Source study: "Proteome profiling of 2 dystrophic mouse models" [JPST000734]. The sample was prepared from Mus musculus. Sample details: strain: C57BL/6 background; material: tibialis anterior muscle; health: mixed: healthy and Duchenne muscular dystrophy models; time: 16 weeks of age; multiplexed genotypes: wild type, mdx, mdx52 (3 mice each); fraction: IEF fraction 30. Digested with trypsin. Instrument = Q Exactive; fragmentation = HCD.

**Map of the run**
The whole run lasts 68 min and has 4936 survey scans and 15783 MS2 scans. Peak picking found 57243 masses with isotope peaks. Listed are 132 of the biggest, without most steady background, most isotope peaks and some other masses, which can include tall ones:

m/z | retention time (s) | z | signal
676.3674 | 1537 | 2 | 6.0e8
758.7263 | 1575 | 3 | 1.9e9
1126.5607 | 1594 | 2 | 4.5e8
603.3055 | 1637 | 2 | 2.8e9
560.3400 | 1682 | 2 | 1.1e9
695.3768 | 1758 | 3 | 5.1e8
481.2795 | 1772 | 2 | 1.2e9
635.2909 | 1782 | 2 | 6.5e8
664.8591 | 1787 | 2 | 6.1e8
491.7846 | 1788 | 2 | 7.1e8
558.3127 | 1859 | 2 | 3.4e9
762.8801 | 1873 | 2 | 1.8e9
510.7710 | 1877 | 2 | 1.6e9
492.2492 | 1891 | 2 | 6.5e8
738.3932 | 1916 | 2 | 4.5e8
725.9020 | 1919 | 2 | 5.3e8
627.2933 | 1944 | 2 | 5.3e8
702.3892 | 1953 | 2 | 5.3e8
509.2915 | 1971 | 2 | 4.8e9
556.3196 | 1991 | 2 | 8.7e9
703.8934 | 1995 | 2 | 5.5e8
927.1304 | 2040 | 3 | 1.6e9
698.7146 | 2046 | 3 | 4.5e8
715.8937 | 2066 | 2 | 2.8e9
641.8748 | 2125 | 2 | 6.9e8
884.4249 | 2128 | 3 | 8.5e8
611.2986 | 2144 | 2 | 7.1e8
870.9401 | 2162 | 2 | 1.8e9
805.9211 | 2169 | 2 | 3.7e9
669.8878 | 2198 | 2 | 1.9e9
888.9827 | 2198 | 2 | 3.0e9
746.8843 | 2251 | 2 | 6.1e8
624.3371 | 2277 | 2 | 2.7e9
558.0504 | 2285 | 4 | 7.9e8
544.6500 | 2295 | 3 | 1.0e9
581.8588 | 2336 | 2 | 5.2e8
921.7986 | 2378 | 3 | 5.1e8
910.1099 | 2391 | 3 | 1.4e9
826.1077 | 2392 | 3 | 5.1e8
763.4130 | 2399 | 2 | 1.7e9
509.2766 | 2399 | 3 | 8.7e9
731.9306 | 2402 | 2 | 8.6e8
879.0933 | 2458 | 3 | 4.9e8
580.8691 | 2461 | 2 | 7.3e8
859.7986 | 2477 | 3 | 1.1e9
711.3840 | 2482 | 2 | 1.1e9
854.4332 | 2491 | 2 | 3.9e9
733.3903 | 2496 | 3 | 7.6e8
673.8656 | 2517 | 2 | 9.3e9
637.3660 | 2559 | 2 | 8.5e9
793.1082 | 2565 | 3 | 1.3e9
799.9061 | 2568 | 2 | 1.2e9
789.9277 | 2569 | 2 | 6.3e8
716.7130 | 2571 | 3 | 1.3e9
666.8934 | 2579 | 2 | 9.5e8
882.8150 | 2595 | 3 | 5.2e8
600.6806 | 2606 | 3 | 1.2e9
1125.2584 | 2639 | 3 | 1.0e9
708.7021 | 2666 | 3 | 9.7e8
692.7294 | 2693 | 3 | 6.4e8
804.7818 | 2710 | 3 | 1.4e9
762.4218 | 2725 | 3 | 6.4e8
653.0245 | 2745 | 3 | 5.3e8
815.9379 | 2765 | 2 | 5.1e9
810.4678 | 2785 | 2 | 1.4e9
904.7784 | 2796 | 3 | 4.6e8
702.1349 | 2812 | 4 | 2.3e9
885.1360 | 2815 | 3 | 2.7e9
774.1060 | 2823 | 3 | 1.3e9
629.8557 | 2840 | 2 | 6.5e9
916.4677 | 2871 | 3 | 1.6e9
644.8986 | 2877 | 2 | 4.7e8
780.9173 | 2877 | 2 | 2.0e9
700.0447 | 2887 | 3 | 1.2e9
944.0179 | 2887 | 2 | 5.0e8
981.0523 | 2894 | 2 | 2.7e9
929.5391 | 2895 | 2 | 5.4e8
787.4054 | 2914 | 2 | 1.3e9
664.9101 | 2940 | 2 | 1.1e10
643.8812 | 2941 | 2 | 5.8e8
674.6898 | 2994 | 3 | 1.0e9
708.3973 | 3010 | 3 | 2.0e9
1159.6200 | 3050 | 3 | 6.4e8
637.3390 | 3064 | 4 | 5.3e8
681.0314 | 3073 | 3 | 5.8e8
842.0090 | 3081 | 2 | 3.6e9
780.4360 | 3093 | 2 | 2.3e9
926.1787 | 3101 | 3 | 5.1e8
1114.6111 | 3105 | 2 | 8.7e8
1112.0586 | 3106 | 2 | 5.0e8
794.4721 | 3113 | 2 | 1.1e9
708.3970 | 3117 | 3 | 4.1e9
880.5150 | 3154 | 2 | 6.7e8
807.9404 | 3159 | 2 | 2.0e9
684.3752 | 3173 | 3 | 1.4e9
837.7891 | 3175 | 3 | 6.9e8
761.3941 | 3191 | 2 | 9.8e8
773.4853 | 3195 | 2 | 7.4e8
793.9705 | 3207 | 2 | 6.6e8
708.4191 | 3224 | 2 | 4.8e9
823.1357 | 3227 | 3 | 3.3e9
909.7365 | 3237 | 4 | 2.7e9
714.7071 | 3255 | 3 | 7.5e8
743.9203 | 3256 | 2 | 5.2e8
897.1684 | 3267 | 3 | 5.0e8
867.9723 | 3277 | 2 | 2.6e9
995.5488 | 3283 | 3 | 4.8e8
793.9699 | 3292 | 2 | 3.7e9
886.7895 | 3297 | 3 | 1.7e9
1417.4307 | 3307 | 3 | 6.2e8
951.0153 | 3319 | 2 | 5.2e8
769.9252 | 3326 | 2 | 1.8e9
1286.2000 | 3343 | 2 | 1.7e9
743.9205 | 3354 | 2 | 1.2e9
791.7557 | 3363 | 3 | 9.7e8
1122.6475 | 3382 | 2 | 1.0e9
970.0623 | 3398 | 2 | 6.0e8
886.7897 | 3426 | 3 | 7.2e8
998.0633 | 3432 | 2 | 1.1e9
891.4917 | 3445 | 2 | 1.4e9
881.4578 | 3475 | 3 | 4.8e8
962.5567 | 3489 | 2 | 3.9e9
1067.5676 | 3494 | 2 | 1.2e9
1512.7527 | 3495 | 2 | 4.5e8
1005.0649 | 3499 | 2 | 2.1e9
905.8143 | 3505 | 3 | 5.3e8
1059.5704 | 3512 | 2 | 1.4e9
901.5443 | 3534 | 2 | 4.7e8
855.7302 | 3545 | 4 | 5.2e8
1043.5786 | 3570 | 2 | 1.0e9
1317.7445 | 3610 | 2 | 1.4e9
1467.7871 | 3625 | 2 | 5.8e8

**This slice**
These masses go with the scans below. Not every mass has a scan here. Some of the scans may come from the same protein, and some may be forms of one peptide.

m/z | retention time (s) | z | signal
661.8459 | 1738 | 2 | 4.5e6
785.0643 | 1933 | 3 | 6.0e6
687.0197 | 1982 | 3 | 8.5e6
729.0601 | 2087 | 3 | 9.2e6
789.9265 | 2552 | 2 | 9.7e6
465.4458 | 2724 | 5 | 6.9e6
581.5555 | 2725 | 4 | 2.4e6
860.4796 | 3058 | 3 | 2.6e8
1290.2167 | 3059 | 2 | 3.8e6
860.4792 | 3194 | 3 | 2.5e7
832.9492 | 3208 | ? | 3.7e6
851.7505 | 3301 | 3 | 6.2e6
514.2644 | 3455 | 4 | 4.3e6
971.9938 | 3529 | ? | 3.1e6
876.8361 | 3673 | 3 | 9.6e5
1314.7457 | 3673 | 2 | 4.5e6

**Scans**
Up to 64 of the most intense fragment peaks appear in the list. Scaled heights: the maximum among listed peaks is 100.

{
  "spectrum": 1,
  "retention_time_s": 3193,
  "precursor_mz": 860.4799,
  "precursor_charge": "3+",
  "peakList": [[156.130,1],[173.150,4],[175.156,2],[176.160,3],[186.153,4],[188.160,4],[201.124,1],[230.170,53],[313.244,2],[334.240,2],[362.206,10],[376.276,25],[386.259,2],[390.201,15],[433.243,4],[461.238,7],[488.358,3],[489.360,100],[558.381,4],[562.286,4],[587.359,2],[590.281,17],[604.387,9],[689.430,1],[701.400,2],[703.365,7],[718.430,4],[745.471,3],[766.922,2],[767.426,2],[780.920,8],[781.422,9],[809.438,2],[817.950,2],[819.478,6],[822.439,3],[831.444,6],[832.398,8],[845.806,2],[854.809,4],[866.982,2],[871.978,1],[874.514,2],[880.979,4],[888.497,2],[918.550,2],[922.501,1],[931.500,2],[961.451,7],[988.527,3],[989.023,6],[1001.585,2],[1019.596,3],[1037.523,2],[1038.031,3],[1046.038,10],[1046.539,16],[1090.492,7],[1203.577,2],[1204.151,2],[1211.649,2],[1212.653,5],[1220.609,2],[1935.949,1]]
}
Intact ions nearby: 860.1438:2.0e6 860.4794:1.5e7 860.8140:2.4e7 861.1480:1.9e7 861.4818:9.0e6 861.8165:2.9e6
Call: [+229.1629]-C[+57.0215]AELEEELK[+229.1629]TVTNN[+0.9840]LK[+229.1629] (99%)
Annotation: int. TV 201.124, cleaved tag 230.170, a1+ 362.206, y1+ 376.276, b1+ 390.201, a2+ 433.243, b2+ 461.238, y2+ 489.360, int. K[+229.1629]TV 558.381, a3+ 562.286, y3-NH3+ 587.359, b3+ 590.281, y3+ 604.387, y4-NH3+ 701.400, b4+ 703.365, y4+ 718.430, y9++ 745.471, b9++ 780.920, b9++ M+1 781.422, y5+ 819.478, b10-H2O++ 822.439, b10++ 831.444, p-NH3+++ 854.809, b11-H2O++ 871.978, y11++ 874.514, b11++ 880.979, y6+ 918.550, b12-H2O++ 922.501, b12++ 931.500, b6+ 961.451, b13++ 988.527, b13++ M+1 989.023, y7-H2O+ 1001.585, y7+ 1019.596, b14-NH3++ 1037.523, b14-NH3++ M+1 1038.031, b14++ 1046.038, b14++ M+1 1046.539, b7+ 1090.492, b8+ 1203.577

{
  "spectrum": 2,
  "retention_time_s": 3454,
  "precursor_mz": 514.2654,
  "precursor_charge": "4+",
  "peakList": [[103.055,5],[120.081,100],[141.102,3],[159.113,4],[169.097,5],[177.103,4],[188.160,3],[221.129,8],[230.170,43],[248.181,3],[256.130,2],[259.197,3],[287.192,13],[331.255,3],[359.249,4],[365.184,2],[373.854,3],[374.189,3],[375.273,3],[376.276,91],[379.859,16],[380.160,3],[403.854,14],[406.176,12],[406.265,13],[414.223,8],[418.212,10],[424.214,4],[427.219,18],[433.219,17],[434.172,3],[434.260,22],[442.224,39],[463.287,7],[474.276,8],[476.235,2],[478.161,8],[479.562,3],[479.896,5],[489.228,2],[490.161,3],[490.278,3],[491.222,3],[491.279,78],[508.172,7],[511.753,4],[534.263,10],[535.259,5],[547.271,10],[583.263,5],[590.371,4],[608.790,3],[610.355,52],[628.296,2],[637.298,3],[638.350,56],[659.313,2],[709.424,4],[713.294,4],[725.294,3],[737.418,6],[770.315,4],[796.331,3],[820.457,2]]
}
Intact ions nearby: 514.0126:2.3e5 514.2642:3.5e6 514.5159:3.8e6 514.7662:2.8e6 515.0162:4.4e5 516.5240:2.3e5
Call: [+229.1629]-GFGFVTFADPASVDK[+229.1629] with a potassium ion in place of a proton (+37.956 Da); the site is not settled (90%)
Annotation: F immonium 120.081, int. PA-CO 141.102, int. PA 169.097, cleaved tag 230.170, int. PAS 256.130, a1+ 259.197, b1+ 287.192, y1-NH3+ 359.249, y1+ 376.276, a2+ 406.265, b2+ 434.260, a3+ 463.287, y2-NH3+ 474.276, b3+ 491.279, y8++ 535.259, y3+ 590.371, y9++ 608.790, a4+ 610.355, b4+ 638.350, y10++ 659.313, a5+ 709.424, b5+ 737.418, b6-H2O+ 820.457

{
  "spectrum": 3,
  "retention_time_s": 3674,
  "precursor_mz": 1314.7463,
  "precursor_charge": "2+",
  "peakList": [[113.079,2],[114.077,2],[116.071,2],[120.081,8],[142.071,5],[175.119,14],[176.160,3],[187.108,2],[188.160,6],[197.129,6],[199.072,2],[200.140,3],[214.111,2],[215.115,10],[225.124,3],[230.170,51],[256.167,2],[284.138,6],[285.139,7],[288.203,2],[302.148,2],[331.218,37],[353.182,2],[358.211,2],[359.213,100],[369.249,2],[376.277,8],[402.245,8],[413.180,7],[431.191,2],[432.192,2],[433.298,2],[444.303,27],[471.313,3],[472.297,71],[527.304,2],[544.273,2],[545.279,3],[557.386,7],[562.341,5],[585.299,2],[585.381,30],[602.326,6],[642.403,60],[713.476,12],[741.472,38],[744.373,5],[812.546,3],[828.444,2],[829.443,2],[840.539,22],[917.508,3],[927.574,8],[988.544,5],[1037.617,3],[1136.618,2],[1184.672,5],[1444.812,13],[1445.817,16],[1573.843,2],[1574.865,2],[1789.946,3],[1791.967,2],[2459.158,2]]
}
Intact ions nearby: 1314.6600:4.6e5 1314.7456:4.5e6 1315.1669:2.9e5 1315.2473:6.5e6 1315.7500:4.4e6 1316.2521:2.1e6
Call: [+229.1629]-EIIGVVSQEPVLFATTIAENIR (99%)
Annotation: F immonium 120.081, y1+ 175.119, int. VS 187.108, int. PV 197.129, cleaved tag 230.170, int. GVV 256.167, y2+ 288.203, a1+ 331.218, b1+ 359.213, int. IGVV 369.249, y3+ 402.245, a2+ 444.303, b2+ 472.297, a3+ 557.386, y5-NH3+ 585.299, b3+ 585.381, y5+ 602.326, b4+ 642.403, a5+ 713.476, b5+ 741.472, a6+ 812.546, b6+ 840.539, y8+ 917.508, b7+ 927.574, y9+ 988.544, b8-H2O+ 1037.617, b9+ 1184.672, y13+ 1444.812, y13+ M+1 1445.817

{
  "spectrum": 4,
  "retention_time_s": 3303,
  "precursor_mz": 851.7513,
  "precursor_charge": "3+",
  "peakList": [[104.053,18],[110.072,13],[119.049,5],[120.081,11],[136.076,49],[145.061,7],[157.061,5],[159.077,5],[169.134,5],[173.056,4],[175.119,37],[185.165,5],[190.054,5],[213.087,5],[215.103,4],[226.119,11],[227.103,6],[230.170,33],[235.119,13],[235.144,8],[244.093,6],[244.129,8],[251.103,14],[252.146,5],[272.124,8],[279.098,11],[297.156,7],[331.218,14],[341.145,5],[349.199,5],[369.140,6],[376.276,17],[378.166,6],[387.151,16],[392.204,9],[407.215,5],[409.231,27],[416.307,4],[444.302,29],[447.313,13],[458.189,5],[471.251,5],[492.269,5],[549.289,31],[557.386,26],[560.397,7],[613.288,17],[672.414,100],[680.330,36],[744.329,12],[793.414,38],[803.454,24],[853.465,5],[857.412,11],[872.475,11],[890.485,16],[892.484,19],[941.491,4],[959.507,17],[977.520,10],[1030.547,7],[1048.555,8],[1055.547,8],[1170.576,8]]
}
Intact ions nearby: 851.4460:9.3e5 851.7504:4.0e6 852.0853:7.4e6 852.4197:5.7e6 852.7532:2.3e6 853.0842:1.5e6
Call: [+229.1629]-TIIDMSSAN[+0.9840]GVDYVIMGM[+15.9949]PHR (75%)
Annotation: M immonium 104.053, H immonium 110.072, Y immonium 136.076, int. N[+0.9840]G-CO 145.061, int. SA 159.077, int. N[+0.9840]G 173.056, y1+ 175.119, int. VD 215.103, cleaved tag 230.170, int. PH 235.119, int. AN[+0.9840]G 244.093, int. DY-CO 251.103, int. N[+0.9840]GV 272.124, int. DY 279.098, b1+ 331.218, int. VDY 378.166, int. N[+0.9840]GVD 387.151, y3-NH3+ 392.204, y3+ 409.231, a2+ 416.307, b2+ 444.302, y4-CH4SO+ 492.269, y5-CH4SO+ 549.289, b3+ 557.386, y5+ 613.288, b4+ 672.414, y6-CH4SO+ 680.330, y6+ 744.329, y7-CH4SO+ 793.414, b5+ 803.454, y7+ 857.412, b6-H2O+ 872.475, b6+ 890.485, y8-CH4SO+ 892.484, b7-H2O+ 959.507, b7+ 977.520, b8-H2O+ 1030.547, b8+ 1048.555, y9-CH4SO+ 1055.547, y10-CH4SO+ 1170.576

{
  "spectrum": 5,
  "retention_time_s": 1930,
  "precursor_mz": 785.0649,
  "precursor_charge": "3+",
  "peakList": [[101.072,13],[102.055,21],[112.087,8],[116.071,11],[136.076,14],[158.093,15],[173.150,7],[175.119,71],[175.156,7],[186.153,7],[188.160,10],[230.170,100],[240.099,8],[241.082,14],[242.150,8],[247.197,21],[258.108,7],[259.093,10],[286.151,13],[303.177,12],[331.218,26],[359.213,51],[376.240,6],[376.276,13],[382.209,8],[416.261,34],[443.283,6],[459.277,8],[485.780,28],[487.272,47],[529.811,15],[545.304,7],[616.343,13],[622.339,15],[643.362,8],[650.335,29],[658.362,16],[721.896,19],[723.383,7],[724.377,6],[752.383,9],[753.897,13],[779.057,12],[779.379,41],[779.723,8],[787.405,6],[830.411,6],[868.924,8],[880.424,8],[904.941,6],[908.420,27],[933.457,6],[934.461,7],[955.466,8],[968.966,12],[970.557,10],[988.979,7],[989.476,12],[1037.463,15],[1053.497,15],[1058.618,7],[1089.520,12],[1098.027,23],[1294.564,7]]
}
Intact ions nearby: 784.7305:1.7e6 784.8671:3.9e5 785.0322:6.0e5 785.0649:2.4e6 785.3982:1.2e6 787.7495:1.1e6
Call: [+229.1629]-QYEYHMQLEERAEQIR via the M+1 peak (45%)
Annotation: Q immonium 101.072, E immonium 102.055, R-NH3 immonium 112.087, Y immonium 136.076, y1-NH3+ 158.093, y1+ 175.119, cleaved tag 230.170, y3+ 416.261, y4+ 545.304, y5+ 616.343, a3+ 622.339, b3+ 650.335, p-NH3+++ 779.057, b11++ 868.924, b15++ 1089.520

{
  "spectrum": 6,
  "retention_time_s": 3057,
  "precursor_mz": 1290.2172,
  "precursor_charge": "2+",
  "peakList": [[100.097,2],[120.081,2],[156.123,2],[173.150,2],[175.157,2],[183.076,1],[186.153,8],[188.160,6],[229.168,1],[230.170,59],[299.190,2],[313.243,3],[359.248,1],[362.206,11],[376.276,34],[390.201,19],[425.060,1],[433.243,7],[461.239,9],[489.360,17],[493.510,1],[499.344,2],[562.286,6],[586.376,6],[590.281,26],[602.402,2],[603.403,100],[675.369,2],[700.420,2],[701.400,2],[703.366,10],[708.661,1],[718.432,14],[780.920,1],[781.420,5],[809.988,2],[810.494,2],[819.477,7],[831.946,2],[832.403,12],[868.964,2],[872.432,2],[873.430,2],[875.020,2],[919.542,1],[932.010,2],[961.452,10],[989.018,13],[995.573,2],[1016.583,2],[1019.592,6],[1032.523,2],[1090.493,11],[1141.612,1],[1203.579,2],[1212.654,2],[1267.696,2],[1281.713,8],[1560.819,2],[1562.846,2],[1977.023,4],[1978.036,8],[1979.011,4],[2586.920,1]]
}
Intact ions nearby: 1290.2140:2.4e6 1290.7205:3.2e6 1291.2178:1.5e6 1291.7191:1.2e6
Same neutral mass as scan 1, at another charge, but 2 min earlier. A modification may sit on another residue here, which would move the fragments between the two sites. The peaks in common include that scan's b7+, b8+, b9++, y1+, y2+, y4+, y5+ and y7+.
Call: [+229.1629]-C[+57.0215]AELEEELK[+229.1629]TVTN[+0.9840]NLK[+229.1629] (99%)
Annotation: cleaved tag 230.170, y1-NH3+ 359.248, a1+ 362.206, y1+ 376.276, b1+ 390.201, a2+ 433.243, b2+ 461.239, y2+ 489.360, a3+ 562.286, y3-NH3+ 586.376, b3+ 590.281, y3+ 603.403, a4+ 675.369, y4-H2O+ 700.420, y4-NH3+ 701.400, b4+ 703.366, y4+ 718.432, b9++ 780.920, y10++ 809.988, y10++ M+1 810.494, y5+ 819.477, b5+ 832.403, b6+ 961.452, b13++ 989.018, y13++ 995.573, y7+ 1019.592, b7+ 1090.493, b8+ 1203.579, p-NH3++ 1281.713, b13+ 1977.023, b13+ M+1 1978.036

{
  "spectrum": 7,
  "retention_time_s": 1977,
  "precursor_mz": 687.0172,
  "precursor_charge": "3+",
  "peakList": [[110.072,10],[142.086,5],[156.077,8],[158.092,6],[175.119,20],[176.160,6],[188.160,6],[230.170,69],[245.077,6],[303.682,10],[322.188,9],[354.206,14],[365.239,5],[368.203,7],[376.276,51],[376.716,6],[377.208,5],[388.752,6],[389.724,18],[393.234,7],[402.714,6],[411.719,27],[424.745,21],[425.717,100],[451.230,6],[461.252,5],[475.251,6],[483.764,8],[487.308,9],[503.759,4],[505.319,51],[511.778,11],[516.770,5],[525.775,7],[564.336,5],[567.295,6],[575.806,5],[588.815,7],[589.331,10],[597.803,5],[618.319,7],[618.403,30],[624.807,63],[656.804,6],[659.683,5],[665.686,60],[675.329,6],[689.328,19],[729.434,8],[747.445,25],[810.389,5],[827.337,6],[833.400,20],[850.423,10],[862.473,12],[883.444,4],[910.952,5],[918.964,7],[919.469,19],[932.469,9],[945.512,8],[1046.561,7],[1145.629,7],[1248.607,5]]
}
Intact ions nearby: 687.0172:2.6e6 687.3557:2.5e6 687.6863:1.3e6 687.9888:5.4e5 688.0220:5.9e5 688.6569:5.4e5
Call: [+229.1629]-YGREDVTM[+15.9949]DEIEK[+229.1629] (99%)
Annotation: cleaved tag 230.170, int. ED 245.077, b3++ 303.682, a1+ 365.239, b4++ 368.203, y1+ 376.276, b1+ 393.234, b5++ 425.717, b6++ 475.251, y2-H2O+ 487.308, y2+ 505.319, b7-H2O++ 516.770, b7++ 525.775, b3-NH3+ 589.331, y3+ 618.403, b9++ 656.804, p-CH4SO+++ 665.686, y4-H2O+ 729.434, y4+ 747.445, b5-NH3+ 833.400, b5+ 850.423, y5+ 862.473, b6-NH3+ 932.469, y6-CH4SO+ 945.512, y7-CH4SO+ 1046.561, y8-CH4SO+ 1145.629, b9-CH4SO+ 1248.607

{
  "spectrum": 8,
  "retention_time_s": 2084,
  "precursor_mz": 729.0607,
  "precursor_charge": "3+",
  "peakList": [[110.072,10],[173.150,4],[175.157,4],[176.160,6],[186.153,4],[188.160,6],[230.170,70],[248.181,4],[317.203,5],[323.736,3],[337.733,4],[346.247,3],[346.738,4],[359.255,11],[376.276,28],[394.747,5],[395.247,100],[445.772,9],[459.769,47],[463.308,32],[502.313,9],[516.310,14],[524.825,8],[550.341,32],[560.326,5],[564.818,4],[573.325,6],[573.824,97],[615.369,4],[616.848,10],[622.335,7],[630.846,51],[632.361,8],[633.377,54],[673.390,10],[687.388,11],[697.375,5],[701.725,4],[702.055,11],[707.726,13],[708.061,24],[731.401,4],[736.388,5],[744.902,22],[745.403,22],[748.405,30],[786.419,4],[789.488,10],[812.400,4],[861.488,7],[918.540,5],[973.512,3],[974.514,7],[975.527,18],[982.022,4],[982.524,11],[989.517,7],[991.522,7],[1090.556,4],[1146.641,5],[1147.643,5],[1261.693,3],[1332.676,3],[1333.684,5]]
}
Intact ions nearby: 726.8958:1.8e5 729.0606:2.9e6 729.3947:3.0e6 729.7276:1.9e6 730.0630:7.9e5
Call: [+229.1629]-SK[+229.1629]DEIDNLDM[+15.9949]SSK[+229.1629] (99%)
Annotation: cleaved tag 230.170, b1+ 317.203, b2++ 337.733, y1+ 376.276, b3++ 395.247, b4++ 459.769, y2+ 463.308, b5++ 516.310, y3+ 550.341, b6-H2O++ 564.818, b6++ 573.824, b7-NH3++ 622.335, b7++ 630.846, y4-CH4SO+ 633.377, b8++ 687.388, y4+ 697.375, p-CH4SO+++ 707.726, p-CH4SO+++ M+1 708.061, b9-NH3++ 736.388, b9++ 744.902, b9++ M+1 745.403, y5-CH4SO+ 748.405, b3+ 789.488, y5+ 812.400, y6-CH4SO+ 861.488, y7-CH4SO+ 975.527, y8-CH4SO+ 1090.556, b6+ 1146.641, b6+ M+1 1147.643

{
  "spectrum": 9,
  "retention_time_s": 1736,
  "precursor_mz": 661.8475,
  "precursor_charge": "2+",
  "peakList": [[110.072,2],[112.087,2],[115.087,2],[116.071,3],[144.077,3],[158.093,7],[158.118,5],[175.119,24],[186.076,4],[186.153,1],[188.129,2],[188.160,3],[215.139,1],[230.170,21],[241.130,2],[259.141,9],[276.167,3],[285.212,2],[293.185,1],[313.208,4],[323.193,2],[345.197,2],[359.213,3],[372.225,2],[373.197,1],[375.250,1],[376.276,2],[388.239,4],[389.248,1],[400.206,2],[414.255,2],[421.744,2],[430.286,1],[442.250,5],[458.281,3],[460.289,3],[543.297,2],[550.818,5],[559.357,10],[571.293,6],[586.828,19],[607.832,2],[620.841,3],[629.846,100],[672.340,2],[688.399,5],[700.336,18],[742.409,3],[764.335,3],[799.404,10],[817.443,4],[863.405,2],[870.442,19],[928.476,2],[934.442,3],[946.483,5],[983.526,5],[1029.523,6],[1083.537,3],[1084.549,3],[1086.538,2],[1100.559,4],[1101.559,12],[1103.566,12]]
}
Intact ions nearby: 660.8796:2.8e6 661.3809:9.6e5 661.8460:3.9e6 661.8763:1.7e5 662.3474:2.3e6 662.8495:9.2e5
Call: [+229.1629]-M[+15.9949]EEEVAITR (99%)
Annotation: R-NH3 immonium 112.087, y1-NH3+ 158.093, y1+ 175.119, cleaved tag 230.170, y2-NH3+ 259.141, y2+ 276.167, y3-NH3+ 372.225, y3+ 389.248, b2-CH4SO+ 442.250, y4+ 460.289, y5+ 559.357, b3-CH4SO+ 571.293, p-CH4SO++ 629.846, y6+ 688.399, b4-CH4SO+ 700.336, b4+ 764.335, b5-CH4SO+ 799.404, y7+ 817.443, b5+ 863.405, b6-CH4SO+ 870.442, y8-H2O+ 928.476, b6+ 934.442, y8+ 946.483, b7-CH4SO+ 983.526, b7-H2O+ 1029.523

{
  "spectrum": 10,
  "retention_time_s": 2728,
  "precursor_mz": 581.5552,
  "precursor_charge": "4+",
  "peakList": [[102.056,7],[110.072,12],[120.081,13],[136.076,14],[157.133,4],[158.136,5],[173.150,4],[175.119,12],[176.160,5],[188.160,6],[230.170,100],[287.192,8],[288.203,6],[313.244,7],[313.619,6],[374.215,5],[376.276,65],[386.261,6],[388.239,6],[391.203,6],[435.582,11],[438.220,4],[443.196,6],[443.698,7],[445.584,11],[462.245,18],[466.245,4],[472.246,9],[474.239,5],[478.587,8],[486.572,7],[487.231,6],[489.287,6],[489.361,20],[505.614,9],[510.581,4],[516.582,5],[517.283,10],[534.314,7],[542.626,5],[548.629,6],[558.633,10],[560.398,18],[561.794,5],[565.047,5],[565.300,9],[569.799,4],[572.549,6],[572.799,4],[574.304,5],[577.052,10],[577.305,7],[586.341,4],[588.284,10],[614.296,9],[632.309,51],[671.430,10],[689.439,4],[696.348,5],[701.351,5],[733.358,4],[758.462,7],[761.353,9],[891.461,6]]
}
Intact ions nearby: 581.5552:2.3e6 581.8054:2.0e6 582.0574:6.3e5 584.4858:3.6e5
Call: [+229.1629]-GTEDELDK[+229.1629]YSEALK[+229.1629] plus a calcium ion in place of two protons (+37.947 Da), site not determined (90%)
Annotation: E immonium 102.056, Y immonium 136.076, cleaved tag 230.170, b1+ 287.192, y1+ 376.276, b2+ 388.239, y7+++ 445.584, a3+ 489.287, y2+ 489.361, b3+ 517.283, y3+ 560.398, p-H2O++++ 577.052, p-H2O++++ M+1 577.305, b4-H2O+ 614.296, b4+ 632.309, a5+ 733.358, b5+ 761.353

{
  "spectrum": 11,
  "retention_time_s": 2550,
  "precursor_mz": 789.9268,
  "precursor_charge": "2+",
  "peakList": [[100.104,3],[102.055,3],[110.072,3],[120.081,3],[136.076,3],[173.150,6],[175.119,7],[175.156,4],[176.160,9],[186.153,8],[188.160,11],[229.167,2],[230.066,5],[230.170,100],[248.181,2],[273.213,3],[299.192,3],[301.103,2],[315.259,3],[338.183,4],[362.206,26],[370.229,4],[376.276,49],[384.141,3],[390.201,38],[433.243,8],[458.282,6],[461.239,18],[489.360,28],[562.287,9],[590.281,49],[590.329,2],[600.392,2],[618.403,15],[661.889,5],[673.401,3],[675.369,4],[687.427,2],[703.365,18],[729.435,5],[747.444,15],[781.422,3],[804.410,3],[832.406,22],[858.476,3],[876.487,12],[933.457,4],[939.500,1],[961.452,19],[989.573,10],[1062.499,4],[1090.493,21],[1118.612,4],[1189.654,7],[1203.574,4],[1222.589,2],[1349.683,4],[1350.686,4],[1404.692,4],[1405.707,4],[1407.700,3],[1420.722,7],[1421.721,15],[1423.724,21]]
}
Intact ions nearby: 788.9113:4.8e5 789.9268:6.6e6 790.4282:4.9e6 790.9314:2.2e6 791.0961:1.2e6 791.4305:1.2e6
Against scan 1, this peptide measures about 1000.58 Da lighter. Shared peaks include scan 1's b2+, b3+, b4+, b6+, b7+, b8+, y1+ and y2+.
Call: [+229.1629]-C[+57.0215]AELEEELK[+229.1629] (99%)
Annotation: E immonium 102.055, cleaved tag 230.170, a1+ 362.206, y1+ 376.276, b1+ 390.201, a2+ 433.243, b2+ 461.239, y2+ 489.360, a3+ 562.287, b3+ 590.281, y3-H2O+ 600.392, y3+ 618.403, a4+ 675.369, b4+ 703.365, y4-H2O+ 729.435, y4+ 747.444, a5+ 804.410, b5+ 832.406, y5-H2O+ 858.476, y5+ 876.487, a6+ 933.457, b6+ 961.452, y6+ 989.573, a7+ 1062.499, b7+ 1090.493, y7+ 1118.612, y8+ 1189.654, b8+ 1203.574

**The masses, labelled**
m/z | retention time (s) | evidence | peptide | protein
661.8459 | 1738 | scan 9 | [+229.1629]-M[+15.9949]EEEVAITR | Ogdh
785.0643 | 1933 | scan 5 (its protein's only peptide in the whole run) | [+229.1629]-QYEYHMQLEERAEQIR via the M+1 peak (only a guess) | Mad1l1, if the peptide is right (rests on one peptide)
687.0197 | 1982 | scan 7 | [+229.1629]-YGREDVTM[+15.9949]DEIEK[+229.1629] | Abcb1a (or a close relative)
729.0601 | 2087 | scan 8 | [+229.1629]-SK[+229.1629]DEIDNLDM[+15.9949]SSK[+229.1629] | Abcb1a
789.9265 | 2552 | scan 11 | [+229.1629]-C[+57.0215]AELEEELK[+229.1629] | Tpm1
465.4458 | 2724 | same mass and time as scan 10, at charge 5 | [+229.1629]-GTEDELDK[+229.1629]YSEALK[+229.1629] with a calcium ion in place of two protons (+37.947 Da) (unlocalised) | Tpm1 (or a close relative)
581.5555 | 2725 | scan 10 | [+229.1629]-GTEDELDK[+229.1629]YSEALK[+229.1629] plus a calcium ion in place of two protons (+37.947 Da), site not determined | Tpm1 (or a close relative)
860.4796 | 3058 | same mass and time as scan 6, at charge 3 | [+229.1629]-C[+57.0215]AELEEELK[+229.1629]TVTN[+0.9840]NLK[+229.1629] | Tpm1
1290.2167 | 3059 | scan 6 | [+229.1629]-C[+57.0215]AELEEELK[+229.1629]TVTN[+0.9840]NLK[+229.1629] | Tpm1
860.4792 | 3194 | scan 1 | [+229.1629]-C[+57.0215]AELEEELK[+229.1629]TVTNN[+0.9840]LK[+229.1629] | Tpm1
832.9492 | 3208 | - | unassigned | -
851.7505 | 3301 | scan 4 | [+229.1629]-TIIDMSSAN[+0.9840]GVDYVIMGM[+15.9949]PHR (uncertain) | Ogdh, if the peptide is right
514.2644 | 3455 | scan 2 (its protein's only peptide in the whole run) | [+229.1629]-GFGFVTFADPASVDK[+229.1629] and a potassium ion in place of a proton (+37.956 Da), position not fixed by the fragments | Msi2 (rests on one peptide)
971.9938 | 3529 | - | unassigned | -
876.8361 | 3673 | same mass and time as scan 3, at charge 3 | [+229.1629]-EIIGVVSQEPVLFATTIAENIR | Abcb1a (or a close relative)
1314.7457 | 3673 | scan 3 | [+229.1629]-EIIGVVSQEPVLFATTIAENIR | Abcb1a (or a close relative)

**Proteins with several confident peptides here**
- Scans 1, 6, 10 and 11: 3 peptides of Tropomyosin alpha-1 chain (Tpm1, P58771). These scans cover residues 52-65 and 190-205 of its 284 residues. 1 of the peptides could also come from a close relative.
- Scans 3, 7 and 8: 3 peptides of ATP-dependent translocase ABCB1 (Abcb1a, P21447). These scans cover residues 464-498 and 640-652 of its 1276 residues. 2 of the peptides could also come from a close relative.